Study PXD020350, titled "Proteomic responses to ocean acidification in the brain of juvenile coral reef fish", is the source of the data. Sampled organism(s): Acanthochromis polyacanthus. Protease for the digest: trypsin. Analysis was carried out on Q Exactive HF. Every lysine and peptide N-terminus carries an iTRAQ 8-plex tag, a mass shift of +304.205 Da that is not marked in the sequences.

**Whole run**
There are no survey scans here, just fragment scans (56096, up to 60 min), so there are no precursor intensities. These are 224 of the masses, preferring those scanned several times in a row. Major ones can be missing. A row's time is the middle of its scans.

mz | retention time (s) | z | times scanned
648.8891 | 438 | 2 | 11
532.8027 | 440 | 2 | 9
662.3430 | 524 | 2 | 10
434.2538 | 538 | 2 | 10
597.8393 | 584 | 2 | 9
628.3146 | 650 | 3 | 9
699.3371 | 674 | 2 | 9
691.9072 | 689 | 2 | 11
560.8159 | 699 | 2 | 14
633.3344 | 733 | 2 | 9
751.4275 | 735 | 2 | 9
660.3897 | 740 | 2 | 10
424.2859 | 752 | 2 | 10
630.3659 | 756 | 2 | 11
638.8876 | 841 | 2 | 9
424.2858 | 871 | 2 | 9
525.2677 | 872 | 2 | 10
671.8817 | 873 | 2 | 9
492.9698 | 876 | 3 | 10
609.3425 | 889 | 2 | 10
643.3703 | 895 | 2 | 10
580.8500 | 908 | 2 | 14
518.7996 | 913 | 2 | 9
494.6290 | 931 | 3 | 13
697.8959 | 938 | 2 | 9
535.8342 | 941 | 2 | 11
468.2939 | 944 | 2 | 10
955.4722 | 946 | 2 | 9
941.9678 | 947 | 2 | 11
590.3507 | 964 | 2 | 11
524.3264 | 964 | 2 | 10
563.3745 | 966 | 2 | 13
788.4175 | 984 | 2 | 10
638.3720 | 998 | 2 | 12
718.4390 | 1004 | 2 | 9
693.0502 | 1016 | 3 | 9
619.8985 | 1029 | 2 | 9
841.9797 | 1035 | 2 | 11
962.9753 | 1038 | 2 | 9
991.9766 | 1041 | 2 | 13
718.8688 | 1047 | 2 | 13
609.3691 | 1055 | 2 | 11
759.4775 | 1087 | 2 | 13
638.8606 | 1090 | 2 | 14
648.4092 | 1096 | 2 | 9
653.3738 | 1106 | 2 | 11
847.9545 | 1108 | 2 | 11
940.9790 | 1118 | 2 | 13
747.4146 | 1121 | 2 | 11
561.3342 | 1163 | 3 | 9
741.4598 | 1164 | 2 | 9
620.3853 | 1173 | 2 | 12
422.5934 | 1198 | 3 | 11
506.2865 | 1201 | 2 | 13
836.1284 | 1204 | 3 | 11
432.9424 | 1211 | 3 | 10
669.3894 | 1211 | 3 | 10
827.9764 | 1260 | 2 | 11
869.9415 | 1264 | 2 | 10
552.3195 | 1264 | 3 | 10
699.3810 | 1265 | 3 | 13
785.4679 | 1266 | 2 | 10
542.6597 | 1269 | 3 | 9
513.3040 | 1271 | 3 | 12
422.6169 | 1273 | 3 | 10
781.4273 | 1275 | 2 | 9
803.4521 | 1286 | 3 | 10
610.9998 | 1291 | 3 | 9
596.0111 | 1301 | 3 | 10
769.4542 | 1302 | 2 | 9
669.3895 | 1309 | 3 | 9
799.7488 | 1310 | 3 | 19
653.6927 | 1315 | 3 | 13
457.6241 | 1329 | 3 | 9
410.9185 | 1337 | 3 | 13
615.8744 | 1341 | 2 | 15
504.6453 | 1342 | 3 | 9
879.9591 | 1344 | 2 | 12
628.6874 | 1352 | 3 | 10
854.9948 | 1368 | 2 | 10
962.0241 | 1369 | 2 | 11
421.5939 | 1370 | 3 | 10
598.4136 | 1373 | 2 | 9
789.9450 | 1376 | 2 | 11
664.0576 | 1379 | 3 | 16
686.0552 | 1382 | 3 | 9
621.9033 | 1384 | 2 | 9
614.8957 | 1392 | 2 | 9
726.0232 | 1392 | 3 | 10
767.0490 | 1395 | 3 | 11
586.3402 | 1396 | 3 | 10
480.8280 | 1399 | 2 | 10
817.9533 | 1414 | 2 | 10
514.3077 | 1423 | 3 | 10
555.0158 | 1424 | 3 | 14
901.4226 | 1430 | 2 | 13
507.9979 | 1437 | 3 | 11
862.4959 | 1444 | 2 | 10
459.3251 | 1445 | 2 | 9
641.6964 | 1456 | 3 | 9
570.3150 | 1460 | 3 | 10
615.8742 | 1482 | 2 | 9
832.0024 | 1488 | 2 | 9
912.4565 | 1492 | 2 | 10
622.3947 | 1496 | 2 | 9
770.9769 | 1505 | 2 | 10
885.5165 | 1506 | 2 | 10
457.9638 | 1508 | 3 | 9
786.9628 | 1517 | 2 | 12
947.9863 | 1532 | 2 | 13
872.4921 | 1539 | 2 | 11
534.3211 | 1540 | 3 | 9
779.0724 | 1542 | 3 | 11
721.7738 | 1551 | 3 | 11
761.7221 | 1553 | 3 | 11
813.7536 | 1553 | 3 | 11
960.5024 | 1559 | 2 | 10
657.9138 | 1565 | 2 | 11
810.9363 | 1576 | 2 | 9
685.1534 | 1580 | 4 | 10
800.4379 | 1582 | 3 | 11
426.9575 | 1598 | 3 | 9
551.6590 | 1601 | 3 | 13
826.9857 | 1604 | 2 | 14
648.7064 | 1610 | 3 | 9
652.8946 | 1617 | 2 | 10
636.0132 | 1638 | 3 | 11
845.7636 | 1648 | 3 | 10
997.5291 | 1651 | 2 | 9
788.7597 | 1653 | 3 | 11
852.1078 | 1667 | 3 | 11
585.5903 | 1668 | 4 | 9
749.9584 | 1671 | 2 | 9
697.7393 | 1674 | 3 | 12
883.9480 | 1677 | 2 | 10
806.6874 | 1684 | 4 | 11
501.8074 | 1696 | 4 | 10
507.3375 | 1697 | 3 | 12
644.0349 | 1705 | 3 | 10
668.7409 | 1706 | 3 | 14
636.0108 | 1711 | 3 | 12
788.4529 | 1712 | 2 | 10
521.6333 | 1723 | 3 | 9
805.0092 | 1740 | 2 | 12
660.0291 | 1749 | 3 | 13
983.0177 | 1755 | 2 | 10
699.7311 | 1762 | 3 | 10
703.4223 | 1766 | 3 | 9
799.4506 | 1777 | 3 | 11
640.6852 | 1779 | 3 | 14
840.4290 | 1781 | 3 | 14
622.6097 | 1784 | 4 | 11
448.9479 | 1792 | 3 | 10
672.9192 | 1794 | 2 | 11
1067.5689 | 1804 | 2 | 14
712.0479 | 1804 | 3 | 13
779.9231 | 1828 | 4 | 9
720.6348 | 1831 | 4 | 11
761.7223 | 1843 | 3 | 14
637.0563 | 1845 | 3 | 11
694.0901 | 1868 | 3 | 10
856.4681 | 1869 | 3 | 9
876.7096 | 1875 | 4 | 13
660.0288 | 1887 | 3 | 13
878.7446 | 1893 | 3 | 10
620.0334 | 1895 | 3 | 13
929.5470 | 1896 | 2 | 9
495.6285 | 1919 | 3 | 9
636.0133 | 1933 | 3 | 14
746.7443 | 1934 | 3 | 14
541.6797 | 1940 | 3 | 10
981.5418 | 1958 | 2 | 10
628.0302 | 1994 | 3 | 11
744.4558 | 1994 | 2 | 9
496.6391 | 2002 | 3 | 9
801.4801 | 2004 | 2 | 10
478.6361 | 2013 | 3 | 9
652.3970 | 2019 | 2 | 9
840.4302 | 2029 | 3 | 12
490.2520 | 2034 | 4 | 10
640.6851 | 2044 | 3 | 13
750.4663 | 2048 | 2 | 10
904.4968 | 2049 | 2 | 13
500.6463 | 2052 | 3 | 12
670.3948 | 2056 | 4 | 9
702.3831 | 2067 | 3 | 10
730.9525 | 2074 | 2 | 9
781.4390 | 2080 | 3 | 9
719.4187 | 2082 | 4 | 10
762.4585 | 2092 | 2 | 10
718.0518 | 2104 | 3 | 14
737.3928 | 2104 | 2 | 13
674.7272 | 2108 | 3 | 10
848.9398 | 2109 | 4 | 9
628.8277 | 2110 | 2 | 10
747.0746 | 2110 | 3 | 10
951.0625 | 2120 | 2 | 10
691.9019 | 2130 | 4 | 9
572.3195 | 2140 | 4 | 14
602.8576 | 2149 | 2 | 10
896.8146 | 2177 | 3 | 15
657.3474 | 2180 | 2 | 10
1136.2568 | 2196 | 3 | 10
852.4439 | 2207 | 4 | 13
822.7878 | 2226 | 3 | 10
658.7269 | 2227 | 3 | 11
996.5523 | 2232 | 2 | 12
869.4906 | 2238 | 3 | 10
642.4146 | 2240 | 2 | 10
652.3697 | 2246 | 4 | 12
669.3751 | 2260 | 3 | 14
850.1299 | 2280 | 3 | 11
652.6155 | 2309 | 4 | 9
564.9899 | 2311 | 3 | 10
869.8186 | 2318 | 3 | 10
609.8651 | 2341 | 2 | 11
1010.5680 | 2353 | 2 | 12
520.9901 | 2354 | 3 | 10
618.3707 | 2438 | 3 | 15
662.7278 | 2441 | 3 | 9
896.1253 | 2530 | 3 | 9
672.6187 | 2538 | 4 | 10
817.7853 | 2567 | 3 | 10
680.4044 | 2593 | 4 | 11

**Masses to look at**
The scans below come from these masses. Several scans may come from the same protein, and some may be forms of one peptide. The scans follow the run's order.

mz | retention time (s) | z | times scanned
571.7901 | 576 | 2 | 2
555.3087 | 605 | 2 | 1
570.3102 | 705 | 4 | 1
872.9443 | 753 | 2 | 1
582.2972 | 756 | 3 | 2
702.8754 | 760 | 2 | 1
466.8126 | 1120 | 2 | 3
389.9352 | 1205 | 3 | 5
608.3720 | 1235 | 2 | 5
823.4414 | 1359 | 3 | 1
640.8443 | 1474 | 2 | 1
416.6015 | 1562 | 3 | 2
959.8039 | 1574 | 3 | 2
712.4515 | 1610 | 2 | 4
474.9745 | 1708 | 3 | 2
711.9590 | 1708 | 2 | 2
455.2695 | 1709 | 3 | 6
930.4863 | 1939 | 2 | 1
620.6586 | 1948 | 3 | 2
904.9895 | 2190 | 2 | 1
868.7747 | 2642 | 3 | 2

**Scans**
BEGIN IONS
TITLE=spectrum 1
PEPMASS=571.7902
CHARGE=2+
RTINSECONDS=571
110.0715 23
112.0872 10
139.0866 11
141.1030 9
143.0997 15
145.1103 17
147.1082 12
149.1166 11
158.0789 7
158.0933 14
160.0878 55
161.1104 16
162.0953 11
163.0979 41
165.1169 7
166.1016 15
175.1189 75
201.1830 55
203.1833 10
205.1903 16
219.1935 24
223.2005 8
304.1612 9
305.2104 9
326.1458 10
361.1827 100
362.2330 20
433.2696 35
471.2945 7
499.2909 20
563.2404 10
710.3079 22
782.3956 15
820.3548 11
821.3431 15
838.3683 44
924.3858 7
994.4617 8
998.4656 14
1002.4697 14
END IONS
Top candidate: QFSDGER (99%)
Matched peaks: 361.18 [y3] | 175.12 [y1] | 433.27 [b1] | 710.31 [y6] | 782.40 [b4] | 158.09 [y1-NH3] | 112.09 [imm. R-NH3] | 563.24 [y5] | 305.21 [tag ion] | 304.16 [y2]

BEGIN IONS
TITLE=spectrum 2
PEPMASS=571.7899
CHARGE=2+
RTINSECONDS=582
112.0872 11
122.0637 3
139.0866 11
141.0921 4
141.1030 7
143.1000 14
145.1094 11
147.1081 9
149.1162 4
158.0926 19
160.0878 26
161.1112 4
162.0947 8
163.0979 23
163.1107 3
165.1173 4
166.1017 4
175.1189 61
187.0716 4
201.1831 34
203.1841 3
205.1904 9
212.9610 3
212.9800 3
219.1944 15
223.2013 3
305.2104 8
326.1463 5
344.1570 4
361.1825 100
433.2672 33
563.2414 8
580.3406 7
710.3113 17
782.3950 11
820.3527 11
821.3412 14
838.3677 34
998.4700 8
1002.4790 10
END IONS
The same precursor as scan 1 and at about the same time. The peaks in common include that scan's b1, b4, y1, y3, y5 and y6.
Top candidate: QFSDGER (95%)
Matched peaks: 361.18 [y3] | 175.12 [y1] | 433.27 [b1] | 158.09 [y1-NH3] | 710.31 [y6] | 782.40 [b4] | 112.09 [imm. R-NH3] | 563.24 [y5] | 305.21 [tag ion] | 580.34 [b2] | 344.16 [y3-NH3] | 187.07 [internal GE]

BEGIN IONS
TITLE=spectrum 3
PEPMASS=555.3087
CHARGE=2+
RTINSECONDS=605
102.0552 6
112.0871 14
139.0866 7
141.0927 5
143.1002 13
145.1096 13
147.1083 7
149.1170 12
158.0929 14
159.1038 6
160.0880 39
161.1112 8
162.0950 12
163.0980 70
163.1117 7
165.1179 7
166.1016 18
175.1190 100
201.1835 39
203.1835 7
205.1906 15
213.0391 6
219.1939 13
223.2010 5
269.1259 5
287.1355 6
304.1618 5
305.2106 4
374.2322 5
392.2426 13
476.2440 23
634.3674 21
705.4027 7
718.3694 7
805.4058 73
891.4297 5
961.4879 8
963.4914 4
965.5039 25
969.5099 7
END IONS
Top candidate: SLEATER (98%)
Matched peaks: 175.12 [y1] | 476.24 [y4] | 634.37 [b3] | 158.09 [y1-NH3] | 112.09 [imm. R-NH3] | 392.24 [b1] | 705.40 [b4] | 718.37 [y6] | 102.06 [imm. E] | 287.14 [y2-NH3] | 304.16 [y2] | 305.21 [tag ion]

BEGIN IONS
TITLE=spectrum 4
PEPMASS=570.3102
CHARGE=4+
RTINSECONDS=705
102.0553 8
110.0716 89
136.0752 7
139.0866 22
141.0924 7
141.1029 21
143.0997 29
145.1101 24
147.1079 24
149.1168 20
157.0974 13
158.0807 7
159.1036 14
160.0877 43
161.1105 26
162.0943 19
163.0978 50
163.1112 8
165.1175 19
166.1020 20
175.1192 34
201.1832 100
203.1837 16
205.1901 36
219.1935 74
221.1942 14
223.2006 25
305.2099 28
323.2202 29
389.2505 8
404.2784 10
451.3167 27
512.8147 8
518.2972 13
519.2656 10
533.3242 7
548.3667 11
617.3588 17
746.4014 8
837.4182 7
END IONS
Top candidate: TKADHADNAEVEITR (90%)
Matched peaks: 110.07 [imm. H] | 175.12 [y1] | 305.21 [tag ion] | 617.36 [y5] | 518.30 [y4] | 512.81 [b4++] | 746.40 [y6] | 389.25 [y3] | 102.06 [imm. E]

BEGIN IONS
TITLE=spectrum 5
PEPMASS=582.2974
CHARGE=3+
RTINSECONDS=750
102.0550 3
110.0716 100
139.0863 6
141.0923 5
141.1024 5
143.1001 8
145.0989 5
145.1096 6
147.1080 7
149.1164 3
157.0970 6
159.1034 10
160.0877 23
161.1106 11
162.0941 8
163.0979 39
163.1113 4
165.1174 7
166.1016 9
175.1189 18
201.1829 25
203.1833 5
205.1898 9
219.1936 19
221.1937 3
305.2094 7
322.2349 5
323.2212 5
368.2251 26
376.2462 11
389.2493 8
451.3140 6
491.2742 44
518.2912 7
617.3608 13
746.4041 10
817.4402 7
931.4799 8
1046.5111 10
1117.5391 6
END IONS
Compared with scan 4, this peptide measures about 533.34 Da lighter. Recurring here: that scan's y1, y3, y4, y5 and y6.
Top candidate: ADHADNAEVEITR (99%)
Matched peaks: 110.07 [imm. H] | 491.27 [b2] | 175.12 [y1] | 617.36 [y5] | 376.25 [b1] | 746.40 [y6] | 1046.51 [y9] | 931.48 [y8] | 389.25 [y3] | 817.44 [y7] | 518.29 [y4] | 305.21 [tag ion] | 1117.54 [y10] | 102.06 [imm. E]

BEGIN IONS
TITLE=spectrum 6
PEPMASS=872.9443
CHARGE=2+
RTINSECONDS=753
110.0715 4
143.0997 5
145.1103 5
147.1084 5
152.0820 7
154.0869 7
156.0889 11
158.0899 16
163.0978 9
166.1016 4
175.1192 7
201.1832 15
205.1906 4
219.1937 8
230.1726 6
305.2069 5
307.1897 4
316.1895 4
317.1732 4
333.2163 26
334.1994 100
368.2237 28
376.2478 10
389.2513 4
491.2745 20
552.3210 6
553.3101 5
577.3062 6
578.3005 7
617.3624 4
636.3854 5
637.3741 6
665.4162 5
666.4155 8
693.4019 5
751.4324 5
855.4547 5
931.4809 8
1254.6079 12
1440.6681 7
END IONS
Same neutral mass as scan 5, in a different charge state and at about the same time. Recurring here: that scan's b1, b2, y1, y3, y5 and y8.
Top candidate: ADHADNAEVEITR (99%)
Matched peaks: 491.27 [b2] | 158.09 [y1-NH3] | 1254.61 [y11] | 376.25 [b1] | 931.48 [y8] | 175.12 [y1] | 110.07 [imm. H] | 617.36 [y5] | 389.25 [y3]

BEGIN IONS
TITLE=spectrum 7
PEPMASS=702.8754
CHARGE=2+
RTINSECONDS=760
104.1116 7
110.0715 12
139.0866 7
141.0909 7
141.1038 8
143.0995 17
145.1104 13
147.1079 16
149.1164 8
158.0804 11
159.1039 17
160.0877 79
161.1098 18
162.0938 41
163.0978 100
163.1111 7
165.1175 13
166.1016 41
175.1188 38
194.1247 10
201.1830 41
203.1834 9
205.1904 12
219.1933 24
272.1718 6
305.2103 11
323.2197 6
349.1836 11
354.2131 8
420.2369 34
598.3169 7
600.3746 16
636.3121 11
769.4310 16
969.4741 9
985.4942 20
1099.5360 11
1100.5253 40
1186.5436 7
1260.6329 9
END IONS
Top candidate: DTDVANNPVR (90%)
Matched peaks: 175.12 [y1] | 420.24 [b1] | 985.49 [y9] | 769.43 [y7] | 636.31 [b3] | 305.21 [tag ion] | 354.21 [y3-NH3]

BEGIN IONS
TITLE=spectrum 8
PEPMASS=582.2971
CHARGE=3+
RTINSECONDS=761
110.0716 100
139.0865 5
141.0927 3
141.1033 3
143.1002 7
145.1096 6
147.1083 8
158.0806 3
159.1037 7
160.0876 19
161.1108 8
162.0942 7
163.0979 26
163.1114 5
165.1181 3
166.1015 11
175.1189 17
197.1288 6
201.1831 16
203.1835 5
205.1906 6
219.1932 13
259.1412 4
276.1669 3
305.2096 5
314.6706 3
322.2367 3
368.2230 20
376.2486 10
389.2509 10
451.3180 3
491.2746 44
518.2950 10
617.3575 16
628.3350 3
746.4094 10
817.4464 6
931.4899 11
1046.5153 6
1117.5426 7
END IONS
The same precursor as scan 5 and at about the same time. Shared peaks include scan 5's y3, y4, y5, y6, y7, y8, y9 and y10.
Top candidate: ADHADNAEVEITR (99%)
Matched peaks: 110.07 [imm. H] | 491.27 [b2] | 175.12 [y1] | 617.36 [y5] | 931.49 [y8] | 376.25 [b1] | 746.41 [y6] | 389.25 [y3] | 518.30 [y4] | 1117.54 [y10] | 1046.52 [y9] | 817.45 [y7] | 259.14 [y2-NH3] | 314.67 [b3++] | 628.34 [b3] | 276.17 [y2]

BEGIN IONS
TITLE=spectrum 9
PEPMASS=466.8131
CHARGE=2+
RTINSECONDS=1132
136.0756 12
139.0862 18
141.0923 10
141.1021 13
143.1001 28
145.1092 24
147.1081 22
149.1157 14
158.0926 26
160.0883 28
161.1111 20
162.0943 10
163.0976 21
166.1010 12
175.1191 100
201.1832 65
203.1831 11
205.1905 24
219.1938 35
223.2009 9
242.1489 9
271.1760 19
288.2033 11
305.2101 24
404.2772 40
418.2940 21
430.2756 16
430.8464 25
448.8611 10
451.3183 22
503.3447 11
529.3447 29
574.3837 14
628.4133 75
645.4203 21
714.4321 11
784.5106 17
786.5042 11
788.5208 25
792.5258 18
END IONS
Top candidate: no confident match

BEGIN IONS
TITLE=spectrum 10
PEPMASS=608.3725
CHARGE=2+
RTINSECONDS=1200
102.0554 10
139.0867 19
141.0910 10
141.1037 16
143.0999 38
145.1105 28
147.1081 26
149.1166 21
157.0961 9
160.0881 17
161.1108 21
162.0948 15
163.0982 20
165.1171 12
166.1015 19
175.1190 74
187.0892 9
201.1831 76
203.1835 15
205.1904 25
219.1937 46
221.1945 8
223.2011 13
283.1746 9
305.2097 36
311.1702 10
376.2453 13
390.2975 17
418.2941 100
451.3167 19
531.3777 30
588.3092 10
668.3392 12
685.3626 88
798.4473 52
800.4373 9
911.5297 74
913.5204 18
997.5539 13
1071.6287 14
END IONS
Top candidate: IIPGGIADR (45%); else IIPGGVAER (20%)
Matched peaks, assuming the first: 418.29 [b1] | 685.36 [y7] | 175.12 [y1] | 798.45 [y8] | 305.21 [tag ion] | 531.38 [b2] | 390.30 [a1] | 668.34 [y7-NH3] | 588.31 [y6]

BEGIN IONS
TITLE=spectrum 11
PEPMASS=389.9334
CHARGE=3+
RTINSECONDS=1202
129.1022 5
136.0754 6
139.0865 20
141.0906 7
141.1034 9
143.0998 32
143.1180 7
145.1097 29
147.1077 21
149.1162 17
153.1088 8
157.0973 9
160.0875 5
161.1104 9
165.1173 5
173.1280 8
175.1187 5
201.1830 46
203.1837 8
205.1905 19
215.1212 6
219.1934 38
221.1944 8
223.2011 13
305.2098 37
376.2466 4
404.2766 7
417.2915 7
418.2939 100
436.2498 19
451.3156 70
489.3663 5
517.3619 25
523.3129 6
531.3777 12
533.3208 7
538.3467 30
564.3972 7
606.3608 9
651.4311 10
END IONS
Top candidate: IVLHLLR (90%)
Matched peaks: 418.29 [b1] | 305.21 [tag ion] | 538.35 [y4] | 517.36 [b2] | 651.43 [y5] | 489.37 [a2] | 175.12 [y1]

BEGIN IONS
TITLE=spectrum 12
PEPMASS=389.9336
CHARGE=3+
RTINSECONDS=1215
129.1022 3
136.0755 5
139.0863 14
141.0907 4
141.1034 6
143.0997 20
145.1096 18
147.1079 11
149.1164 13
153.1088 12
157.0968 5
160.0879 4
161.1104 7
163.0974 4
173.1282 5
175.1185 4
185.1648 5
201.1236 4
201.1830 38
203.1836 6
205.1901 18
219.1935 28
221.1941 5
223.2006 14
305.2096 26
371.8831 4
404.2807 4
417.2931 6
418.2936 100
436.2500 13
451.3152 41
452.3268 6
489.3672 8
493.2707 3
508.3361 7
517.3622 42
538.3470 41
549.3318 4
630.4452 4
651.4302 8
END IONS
Same precursor as scan 11 and at about the same time. Shared peaks include that scan's b1, b2, y1, y4 and y5.
Top candidate: IVLHLLR (85%)
Matched peaks: 418.29 [b1] | 517.36 [b2] | 538.35 [y4] | 305.21 [tag ion] | 651.43 [y5] | 489.37 [a2] | 630.45 [b3] | 175.12 [y1]

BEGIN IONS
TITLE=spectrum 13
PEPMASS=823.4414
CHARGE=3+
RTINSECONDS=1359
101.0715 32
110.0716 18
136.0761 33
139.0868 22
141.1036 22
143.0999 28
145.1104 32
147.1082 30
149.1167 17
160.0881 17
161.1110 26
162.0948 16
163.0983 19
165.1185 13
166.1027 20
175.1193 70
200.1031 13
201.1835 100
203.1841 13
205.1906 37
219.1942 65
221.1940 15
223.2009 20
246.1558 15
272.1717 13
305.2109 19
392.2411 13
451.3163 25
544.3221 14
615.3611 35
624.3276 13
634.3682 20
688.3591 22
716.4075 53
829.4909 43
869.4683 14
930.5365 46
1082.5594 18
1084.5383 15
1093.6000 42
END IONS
Top candidate: TLDREEQAQYTLTAQAVAR (99%)
Matched peaks: 175.12 [y1] | 716.41 [y7] | 930.54 [y9] | 829.49 [y8] | 1093.60 [y10] | 615.36 [y6] | 136.08 [imm. Y] | 101.07 [imm. Q] | 688.36 [b9++] | 634.37 [b3] | 305.21 [tag ion] | 246.16 [y2] | 544.32 [y5] | 624.33 [b8++]

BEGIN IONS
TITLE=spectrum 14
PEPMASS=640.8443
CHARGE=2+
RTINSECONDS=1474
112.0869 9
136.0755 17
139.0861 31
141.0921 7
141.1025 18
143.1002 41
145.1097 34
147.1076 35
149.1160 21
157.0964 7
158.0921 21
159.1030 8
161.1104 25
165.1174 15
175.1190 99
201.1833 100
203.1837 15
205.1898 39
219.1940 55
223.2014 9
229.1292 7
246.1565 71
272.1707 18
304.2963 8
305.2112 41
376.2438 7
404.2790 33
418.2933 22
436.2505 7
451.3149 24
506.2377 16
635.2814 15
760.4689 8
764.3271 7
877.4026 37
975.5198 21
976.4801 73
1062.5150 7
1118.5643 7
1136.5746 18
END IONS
Top candidate: VLEEMEAR (99%)
Matched peaks: 175.12 [y1] | 246.16 [y2] | 305.21 [tag ion] | 877.40 [y7] | 404.28 [b1] | 158.09 [y1-NH3] | 506.24 [y4] | 635.28 [y5] | 112.09 [imm. R-NH3] | 229.13 [y2-NH3] | 764.33 [y6]

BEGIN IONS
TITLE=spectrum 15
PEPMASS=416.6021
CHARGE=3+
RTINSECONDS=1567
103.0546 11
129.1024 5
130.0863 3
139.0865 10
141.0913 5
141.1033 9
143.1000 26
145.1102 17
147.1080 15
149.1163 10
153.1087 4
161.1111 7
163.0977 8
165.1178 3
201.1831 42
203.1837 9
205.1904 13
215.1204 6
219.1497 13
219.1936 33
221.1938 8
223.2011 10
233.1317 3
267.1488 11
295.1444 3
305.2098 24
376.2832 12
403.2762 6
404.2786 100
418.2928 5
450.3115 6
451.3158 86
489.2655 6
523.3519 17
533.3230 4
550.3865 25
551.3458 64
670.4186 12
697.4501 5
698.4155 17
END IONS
Top candidate: unknown

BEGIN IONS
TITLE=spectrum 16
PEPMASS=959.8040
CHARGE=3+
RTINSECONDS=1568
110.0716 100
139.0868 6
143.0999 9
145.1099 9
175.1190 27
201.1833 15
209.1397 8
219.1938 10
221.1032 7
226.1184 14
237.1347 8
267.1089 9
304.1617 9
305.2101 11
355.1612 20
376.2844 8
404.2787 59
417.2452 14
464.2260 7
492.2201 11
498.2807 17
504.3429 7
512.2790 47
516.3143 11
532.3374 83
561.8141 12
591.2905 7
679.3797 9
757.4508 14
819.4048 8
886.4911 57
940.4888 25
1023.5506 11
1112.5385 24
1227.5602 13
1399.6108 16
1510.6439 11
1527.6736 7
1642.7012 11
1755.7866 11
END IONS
Top candidate: VQPQEHVIDQGDDGDNFYVIER (99%)
Matched peaks: 110.07 [imm. H] | 532.34 [b2] | 404.28 [b1] | 886.49 [b5] | 512.28 [b6++] | 175.12 [y1] | 940.49 [y7] | 1112.54 [y9] | 355.16 [internal PQE] | 1399.61 [y12] | 417.25 [y3] | 757.45 [b4] | 226.12 [internal QP] | 1227.56 [y10] | 561.81 [b7++] | 492.22 [internal PQEH] | 305.21 [tag ion] | 516.31 [y4] | 1642.70 [y14] | 1023.55 [b6] | 1755.79 [y15] | 1510.64 [y13-NH3] | 304.16 [y2] | 679.38 [y5] | 267.11 [internal EH] | 237.13 [internal HV] | 376.28 [a1] | 209.14 [internal HV-CO] | 591.29 [internal PQEHV] | 1527.67 [y13] | 504.34 [a2]

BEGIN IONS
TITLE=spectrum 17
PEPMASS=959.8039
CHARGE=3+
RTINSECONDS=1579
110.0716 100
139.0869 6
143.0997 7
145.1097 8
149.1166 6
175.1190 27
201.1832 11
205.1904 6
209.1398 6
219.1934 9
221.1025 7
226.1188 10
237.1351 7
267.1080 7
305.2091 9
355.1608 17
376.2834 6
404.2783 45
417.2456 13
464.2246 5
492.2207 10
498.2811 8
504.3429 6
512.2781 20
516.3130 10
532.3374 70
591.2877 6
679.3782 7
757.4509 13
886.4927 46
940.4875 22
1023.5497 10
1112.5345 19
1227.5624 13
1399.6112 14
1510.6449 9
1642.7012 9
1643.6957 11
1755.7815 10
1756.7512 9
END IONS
Same precursor as scan 16 and at about the same time. Shared peaks include that scan's y4, y5, y7, y9, y10, y12, y14 and y15.
Top candidate: VQPQEHVIDQGDDGDNFYVIER (99%)
Matched peaks: 110.07 [imm. H] | 532.34 [b2] | 886.49 [b5] | 404.28 [b1] | 175.12 [y1] | 940.49 [y7] | 512.28 [b6++] | 1112.53 [y9] | 355.16 [internal PQE] | 1399.61 [y12] | 417.25 [y3] | 757.45 [b4] | 1227.56 [y10] | 1643.70 [y14 isotope] | 226.12 [internal QP] | 1755.78 [y15] | 492.22 [internal PQEH] | 516.31 [y4] | 1023.55 [b6] | 1642.70 [y14] | 1510.64 [y13-NH3] | 679.38 [y5] | 267.11 [internal EH] | 237.14 [internal HV] | 209.14 [internal HV-CO] | 591.29 [internal PQEHV] | 504.34 [a2] | 376.28 [a1]

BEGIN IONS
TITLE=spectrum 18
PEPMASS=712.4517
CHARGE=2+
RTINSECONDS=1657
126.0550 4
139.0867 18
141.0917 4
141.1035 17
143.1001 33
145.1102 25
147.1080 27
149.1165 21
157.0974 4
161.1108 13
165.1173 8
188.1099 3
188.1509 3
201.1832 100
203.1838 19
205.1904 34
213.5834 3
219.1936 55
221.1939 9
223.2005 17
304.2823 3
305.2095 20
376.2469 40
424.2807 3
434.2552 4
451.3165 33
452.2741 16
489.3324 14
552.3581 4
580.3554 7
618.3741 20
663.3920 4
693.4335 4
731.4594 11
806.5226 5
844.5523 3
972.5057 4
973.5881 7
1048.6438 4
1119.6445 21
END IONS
Top candidate: AIELLEK (99%)
Matched peaks: 376.25 [b1] | 451.32 [y1] | 305.21 [tag ion] | 618.37 [b3] | 489.33 [b2] | 731.46 [b4] | 973.59 [b6] | 580.36 [y2] | 806.52 [y4] | 693.43 [y3] | 1048.64 [y6] | 844.55 [b5]

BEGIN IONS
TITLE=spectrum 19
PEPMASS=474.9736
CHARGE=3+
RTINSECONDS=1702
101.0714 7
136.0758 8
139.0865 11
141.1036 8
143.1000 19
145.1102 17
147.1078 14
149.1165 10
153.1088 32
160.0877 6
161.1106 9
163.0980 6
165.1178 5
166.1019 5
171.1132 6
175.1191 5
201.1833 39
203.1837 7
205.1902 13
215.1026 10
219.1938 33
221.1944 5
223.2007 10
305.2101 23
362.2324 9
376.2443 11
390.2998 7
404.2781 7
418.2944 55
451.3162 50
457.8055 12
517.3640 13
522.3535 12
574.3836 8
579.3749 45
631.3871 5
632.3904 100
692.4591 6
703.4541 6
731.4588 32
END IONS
Top candidate: IVDVLGAK (99%)
Matched peaks: 632.39 [b3] | 418.29 [b1] | 451.32 [y1] | 579.37 [y3] | 731.46 [b4] | 305.21 [tag ion] | 517.36 [b2] | 522.35 [y2] | 215.10 [internal VD] | 390.30 [a1] | 692.46 [y4] | 171.11 [internal LG]

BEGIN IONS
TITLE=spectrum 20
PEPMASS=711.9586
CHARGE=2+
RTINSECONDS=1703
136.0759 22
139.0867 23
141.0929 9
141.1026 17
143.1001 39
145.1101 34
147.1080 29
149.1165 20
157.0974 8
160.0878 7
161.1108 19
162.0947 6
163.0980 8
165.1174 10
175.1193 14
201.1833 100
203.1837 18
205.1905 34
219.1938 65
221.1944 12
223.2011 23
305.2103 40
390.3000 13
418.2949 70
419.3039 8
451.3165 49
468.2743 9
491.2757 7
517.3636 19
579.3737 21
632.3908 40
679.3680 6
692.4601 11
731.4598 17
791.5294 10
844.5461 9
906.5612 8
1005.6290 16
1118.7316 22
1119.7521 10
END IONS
The same neutral mass as scan 19, at another charge and at about the same time. Shared peaks include scan 19's b1, b2, b3, b4, y1, y3 and y4.
Top candidate: IVDVLGAK (99%)
Matched peaks: 418.29 [b1] | 451.32 [y1] | 305.21 [tag ion] | 632.39 [b3] | 579.37 [y3] | 517.36 [b2] | 731.46 [b4] | 1005.63 [y7] | 390.30 [a1] | 692.46 [y4] | 791.53 [y5] | 844.55 [b5] | 906.56 [y6]

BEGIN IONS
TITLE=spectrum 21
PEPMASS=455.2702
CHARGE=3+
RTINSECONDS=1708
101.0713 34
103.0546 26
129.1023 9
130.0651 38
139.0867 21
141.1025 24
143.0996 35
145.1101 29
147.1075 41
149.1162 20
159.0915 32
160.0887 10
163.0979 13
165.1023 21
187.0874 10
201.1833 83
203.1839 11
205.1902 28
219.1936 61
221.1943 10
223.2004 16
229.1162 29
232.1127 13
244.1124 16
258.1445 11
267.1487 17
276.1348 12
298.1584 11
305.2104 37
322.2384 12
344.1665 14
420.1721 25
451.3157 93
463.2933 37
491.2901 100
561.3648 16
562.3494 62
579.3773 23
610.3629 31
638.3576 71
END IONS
Top candidate: no peptide assigned

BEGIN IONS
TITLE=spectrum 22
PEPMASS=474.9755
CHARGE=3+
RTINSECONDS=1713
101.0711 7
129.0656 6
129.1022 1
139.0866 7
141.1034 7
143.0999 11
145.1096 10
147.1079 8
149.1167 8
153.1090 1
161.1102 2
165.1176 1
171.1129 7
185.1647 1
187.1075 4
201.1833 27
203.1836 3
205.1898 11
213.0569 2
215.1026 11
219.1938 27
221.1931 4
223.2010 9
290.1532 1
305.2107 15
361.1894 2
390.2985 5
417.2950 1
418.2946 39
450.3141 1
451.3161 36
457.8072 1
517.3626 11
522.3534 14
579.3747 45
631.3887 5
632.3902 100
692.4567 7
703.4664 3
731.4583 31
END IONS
The same neutral mass as scan 20, in a different charge state and at about the same time. Recurring here: that scan's b1, b2, b3, b4, y1, y3 and y4.
Top candidate: IVDVLGAK (99%)
Matched peaks: 632.39 [b3] | 579.37 [y3] | 418.29 [b1] | 451.32 [y1] | 731.46 [b4] | 305.21 [tag ion] | 522.35 [y2] | 215.10 [internal VD] | 517.36 [b2] | 692.46 [y4] | 101.07 [internal GA-CO] | 171.11 [internal LG] | 129.07 [internal GA] | 390.30 [a1] | 187.11 [internal VD-CO] | 703.47 [a4]

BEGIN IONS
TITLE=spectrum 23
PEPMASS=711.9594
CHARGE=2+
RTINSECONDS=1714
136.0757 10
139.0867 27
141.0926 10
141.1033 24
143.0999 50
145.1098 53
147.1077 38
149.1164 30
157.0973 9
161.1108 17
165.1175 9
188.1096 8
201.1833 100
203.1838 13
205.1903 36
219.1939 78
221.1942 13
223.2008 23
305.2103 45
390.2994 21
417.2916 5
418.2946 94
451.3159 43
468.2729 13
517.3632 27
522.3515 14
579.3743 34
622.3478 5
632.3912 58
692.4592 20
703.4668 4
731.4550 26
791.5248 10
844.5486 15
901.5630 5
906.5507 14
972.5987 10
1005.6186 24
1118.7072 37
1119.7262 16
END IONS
The same neutral mass as scan 22, at another charge and at about the same time. Shared peaks include scan 22's b1, b2, b3, b4, y1, y2, y3 and y4.
Top candidate: IVDVLGAK (99%)
Matched peaks: 418.29 [b1] | 632.39 [b3] | 305.21 [tag ion] | 451.32 [y1] | 579.37 [y3] | 517.36 [b2] | 731.46 [b4] | 1005.62 [y7] | 390.30 [a1] | 692.46 [y4] | 844.55 [b5] | 906.55 [y6] | 522.35 [y2] | 791.52 [y5] | 972.60 [b7] | 901.56 [b6] | 703.47 [a4]

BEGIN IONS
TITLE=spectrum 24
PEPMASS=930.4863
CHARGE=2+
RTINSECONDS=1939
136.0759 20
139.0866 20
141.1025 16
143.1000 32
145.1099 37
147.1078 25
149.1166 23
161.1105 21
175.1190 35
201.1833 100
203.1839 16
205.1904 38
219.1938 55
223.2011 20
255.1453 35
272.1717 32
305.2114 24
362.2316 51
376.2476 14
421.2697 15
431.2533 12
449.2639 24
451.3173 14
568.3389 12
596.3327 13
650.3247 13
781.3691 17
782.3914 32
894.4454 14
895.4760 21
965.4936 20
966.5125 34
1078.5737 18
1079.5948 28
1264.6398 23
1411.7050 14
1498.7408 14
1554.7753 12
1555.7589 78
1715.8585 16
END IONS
Top candidate: GSFGELALMYNTPR (99%)
Matched peaks: 362.23 [b1] | 255.15 [y2-NH3] | 175.12 [y1] | 966.51 [b7] | 782.39 [b5] | 272.17 [y2] | 1079.59 [b8] | 449.26 [b2] | 305.21 [tag ion] | 1264.64 [y11] | 895.48 [b6] | 965.49 [y8] | 136.08 [imm. Y] | 1078.57 [y9] | 781.37 [y6] | 421.27 [a2] | 1498.74 [y13] | 1411.71 [y12] | 894.45 [y7] | 596.33 [b3] | 650.32 [y5] | 568.34 [a3] | 431.25 [b2-H2O]

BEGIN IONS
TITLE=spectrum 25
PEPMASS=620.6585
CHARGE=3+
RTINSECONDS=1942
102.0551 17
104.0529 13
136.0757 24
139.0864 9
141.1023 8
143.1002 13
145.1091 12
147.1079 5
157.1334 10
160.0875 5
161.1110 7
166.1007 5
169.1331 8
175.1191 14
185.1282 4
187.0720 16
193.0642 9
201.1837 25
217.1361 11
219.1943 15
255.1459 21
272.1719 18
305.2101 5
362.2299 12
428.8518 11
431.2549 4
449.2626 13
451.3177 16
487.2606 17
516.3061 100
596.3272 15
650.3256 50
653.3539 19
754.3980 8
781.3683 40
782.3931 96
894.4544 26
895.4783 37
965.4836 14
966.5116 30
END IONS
Same neutral mass as scan 24, in a different charge state and at about the same time. The peaks in common include that scan's b6, b7, y1, y2, y5, y6, y7 and y8.
Top candidate: GSFGELALMYNTPR (99%)
Matched peaks: 782.39 [b5] | 650.33 [y5] | 781.37 [y6] | 895.48 [b6] | 966.51 [b7] | 894.45 [y7] | 136.08 [imm. Y] | 255.15 [y2-NH3] | 653.35 [b4] | 272.17 [y2] | 487.26 [y4] | 102.06 [imm. E] | 187.07 [internal GE] | 596.33 [b3] | 965.48 [y8] | 175.12 [y1] | 104.05 [imm. M] | 449.26 [b2] | 362.23 [b1] | 157.13 [internal LA-CO] | 754.40 [a5] | 305.21 [tag ion] | 431.25 [b2-H2O] | 185.13 [internal LA]

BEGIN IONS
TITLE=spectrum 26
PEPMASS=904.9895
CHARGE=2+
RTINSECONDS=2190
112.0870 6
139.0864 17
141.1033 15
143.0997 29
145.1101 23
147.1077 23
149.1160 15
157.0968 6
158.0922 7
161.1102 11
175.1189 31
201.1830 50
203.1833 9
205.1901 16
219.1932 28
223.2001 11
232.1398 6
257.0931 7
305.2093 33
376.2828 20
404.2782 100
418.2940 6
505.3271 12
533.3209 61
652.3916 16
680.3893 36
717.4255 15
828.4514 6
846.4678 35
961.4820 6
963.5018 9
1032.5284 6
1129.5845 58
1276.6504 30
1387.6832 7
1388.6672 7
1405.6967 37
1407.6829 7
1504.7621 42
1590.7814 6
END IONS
Top candidate: no confident match

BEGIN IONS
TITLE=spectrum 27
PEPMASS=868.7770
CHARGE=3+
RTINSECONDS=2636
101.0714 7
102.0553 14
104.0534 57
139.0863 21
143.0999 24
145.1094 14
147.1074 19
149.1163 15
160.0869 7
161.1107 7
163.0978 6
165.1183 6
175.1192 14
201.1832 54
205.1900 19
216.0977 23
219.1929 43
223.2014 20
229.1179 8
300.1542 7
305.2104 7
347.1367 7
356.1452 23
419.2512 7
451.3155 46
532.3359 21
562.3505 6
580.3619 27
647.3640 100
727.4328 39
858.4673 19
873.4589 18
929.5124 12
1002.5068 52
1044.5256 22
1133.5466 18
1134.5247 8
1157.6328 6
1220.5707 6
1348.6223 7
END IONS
Top candidate: NLDPEEMSQVLDAMFEK (99%)
Matched peaks: 647.36 [b3] | 104.05 [imm. M] | 1002.51 [b6] | 451.32 [y1] | 727.43 [y3] | 580.36 [y2] | 216.10 [internal SQ] | 356.15 [internal PEE] | 1044.53 [y6] | 532.34 [b2] | 858.47 [y4] | 873.46 [b5] | 1133.55 [b7] | 102.06 [imm. E] | 929.51 [y5] | 229.12 [internal LD] | 305.21 [tag ion] | 347.14 [internal MSQ] | 300.15 [internal LDA] | 1348.62 [b9] | 419.25 [b1] | 101.07 [imm. Q] | 1220.57 [b8] | 562.35 [y2-H2O] | 1157.63 [y7]

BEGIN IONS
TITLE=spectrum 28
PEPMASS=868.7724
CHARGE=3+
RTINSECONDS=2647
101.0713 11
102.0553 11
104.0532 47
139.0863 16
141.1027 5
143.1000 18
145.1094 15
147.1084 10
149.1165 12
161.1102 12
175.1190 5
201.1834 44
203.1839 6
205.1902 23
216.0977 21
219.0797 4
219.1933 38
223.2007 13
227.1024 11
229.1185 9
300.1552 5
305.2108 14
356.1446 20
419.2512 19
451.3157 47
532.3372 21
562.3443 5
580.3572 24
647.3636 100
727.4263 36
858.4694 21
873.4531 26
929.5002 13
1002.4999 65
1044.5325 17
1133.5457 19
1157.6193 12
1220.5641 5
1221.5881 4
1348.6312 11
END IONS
The same precursor as scan 27 and at about the same time. Shared peaks include that scan's b9, y1, y2, y3, y4, y5, y6 and y7.
Top candidate: NLDPEEMSQVLDAMFEK (99%)
Matched peaks: 647.36 [b3] | 1002.50 [b6] | 104.05 [imm. M] | 451.32 [y1] | 727.43 [y3] | 873.45 [b5] | 580.36 [y2] | 216.10 [internal SQ] | 532.34 [b2] | 858.47 [y4] | 356.14 [internal PEE] | 419.25 [b1] | 1133.55 [b7] | 1044.53 [y6] | 305.21 [tag ion] | 929.50 [y5] | 1157.62 [y7] | 1348.63 [b9] | 227.10 [internal PE] | 102.06 [imm. E] | 101.07 [imm. Q] | 229.12 [internal LD] | 1220.56 [b8] | 300.16 [internal LDA] | 562.34 [y2-H2O] | 219.08 [internal MS]

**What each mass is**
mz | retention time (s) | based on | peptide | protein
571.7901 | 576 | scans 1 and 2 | QFSDGER | cAMP-dependent protein kinase type II-alpha regulatory subunit (A0A3Q1G9M2)
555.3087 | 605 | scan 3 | SLEATER | cAMP-dependent protein kinase type II-alpha regulatory subunit (A0A3Q1G9M2)
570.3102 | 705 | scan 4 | TKADHADNAEVEITR | cAMP-dependent protein kinase type II-alpha regulatory subunit (A0A3Q1G9M2)
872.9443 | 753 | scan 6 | ADHADNAEVEITR | cAMP-dependent protein kinase type II-alpha regulatory subunit (A0A3Q1G9M2)
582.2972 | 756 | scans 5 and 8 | ADHADNAEVEITR | cAMP-dependent protein kinase type II-alpha regulatory subunit (A0A3Q1G9M2)
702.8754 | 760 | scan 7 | DTDVANNPVR | Cadherin 11, type 2, OB-cadherin (osteoblast) (A0A3Q1ES23)
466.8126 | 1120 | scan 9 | not assigned | -
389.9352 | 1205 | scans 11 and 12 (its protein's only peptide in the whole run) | IVLHLLR | LisH domain-containing protein ARMC9 (A0A3Q1FX99) (rests on one peptide)
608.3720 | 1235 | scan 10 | IIPGGIADR (only a guess) | Protein lin-7 homolog (A0A3Q1FVU4), if the peptide is right
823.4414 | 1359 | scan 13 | TLDREEQAQYTLTAQAVAR | Cadherin 11, type 2, OB-cadherin (osteoblast) (A0A3Q1ES23)
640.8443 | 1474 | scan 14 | VLEEMEAR | Protein lin-7 homolog (A0A3Q1GW41)
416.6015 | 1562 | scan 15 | not assigned | -
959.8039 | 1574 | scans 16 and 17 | VQPQEHVIDQGDDGDNFYVIER | cAMP-dependent protein kinase type II-alpha regulatory subunit (A0A3Q1G9M2)
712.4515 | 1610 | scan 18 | AIELLEK | Protein lin-7 homolog (A0A3Q1GW41)
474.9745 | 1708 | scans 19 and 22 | IVDVLGAK | cAMP-dependent protein kinase type II-alpha regulatory subunit (A0A3Q1G9M2)
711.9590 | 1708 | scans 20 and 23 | IVDVLGAK | cAMP-dependent protein kinase type II-alpha regulatory subunit (A0A3Q1G9M2)
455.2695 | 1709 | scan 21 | not assigned | -
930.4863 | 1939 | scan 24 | GSFGELALMYNTPR | cAMP-dependent protein kinase type II-alpha regulatory subunit (A0A3Q1G9M2)
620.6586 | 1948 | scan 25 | GSFGELALMYNTPR | cAMP-dependent protein kinase type II-alpha regulatory subunit (A0A3Q1G9M2)
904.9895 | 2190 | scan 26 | not assigned | -
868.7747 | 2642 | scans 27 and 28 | NLDPEEMSQVLDAMFEK | a variant or close relative of cAMP-dependent protein kinase type II-alpha regulatory subunit (A0A3Q1G9M2)

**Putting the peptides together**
- Scans 1, 2, 3, 4, 5, 6, 8, 16, 17, 19, 20, 22, 23, 24, 25, 27 and 28: 8 peptides of cAMP-dependent protein kinase type II-alpha regulatory subunit (A0A3Q1G9M2) or of its close relatives.
- Scans 7 and 13: 2 peptides of Cadherin 11, type 2, OB-cadherin (osteoblast) (A0A3Q1ES23). These scans cover residues 129-147 and 423-432 of its 812 residues.
- Scans 14 and 18: 2 peptides of Protein lin-7 homolog (A0A3Q1GW41). These scans cover residues 17-23 and 177-184 of its 217 residues.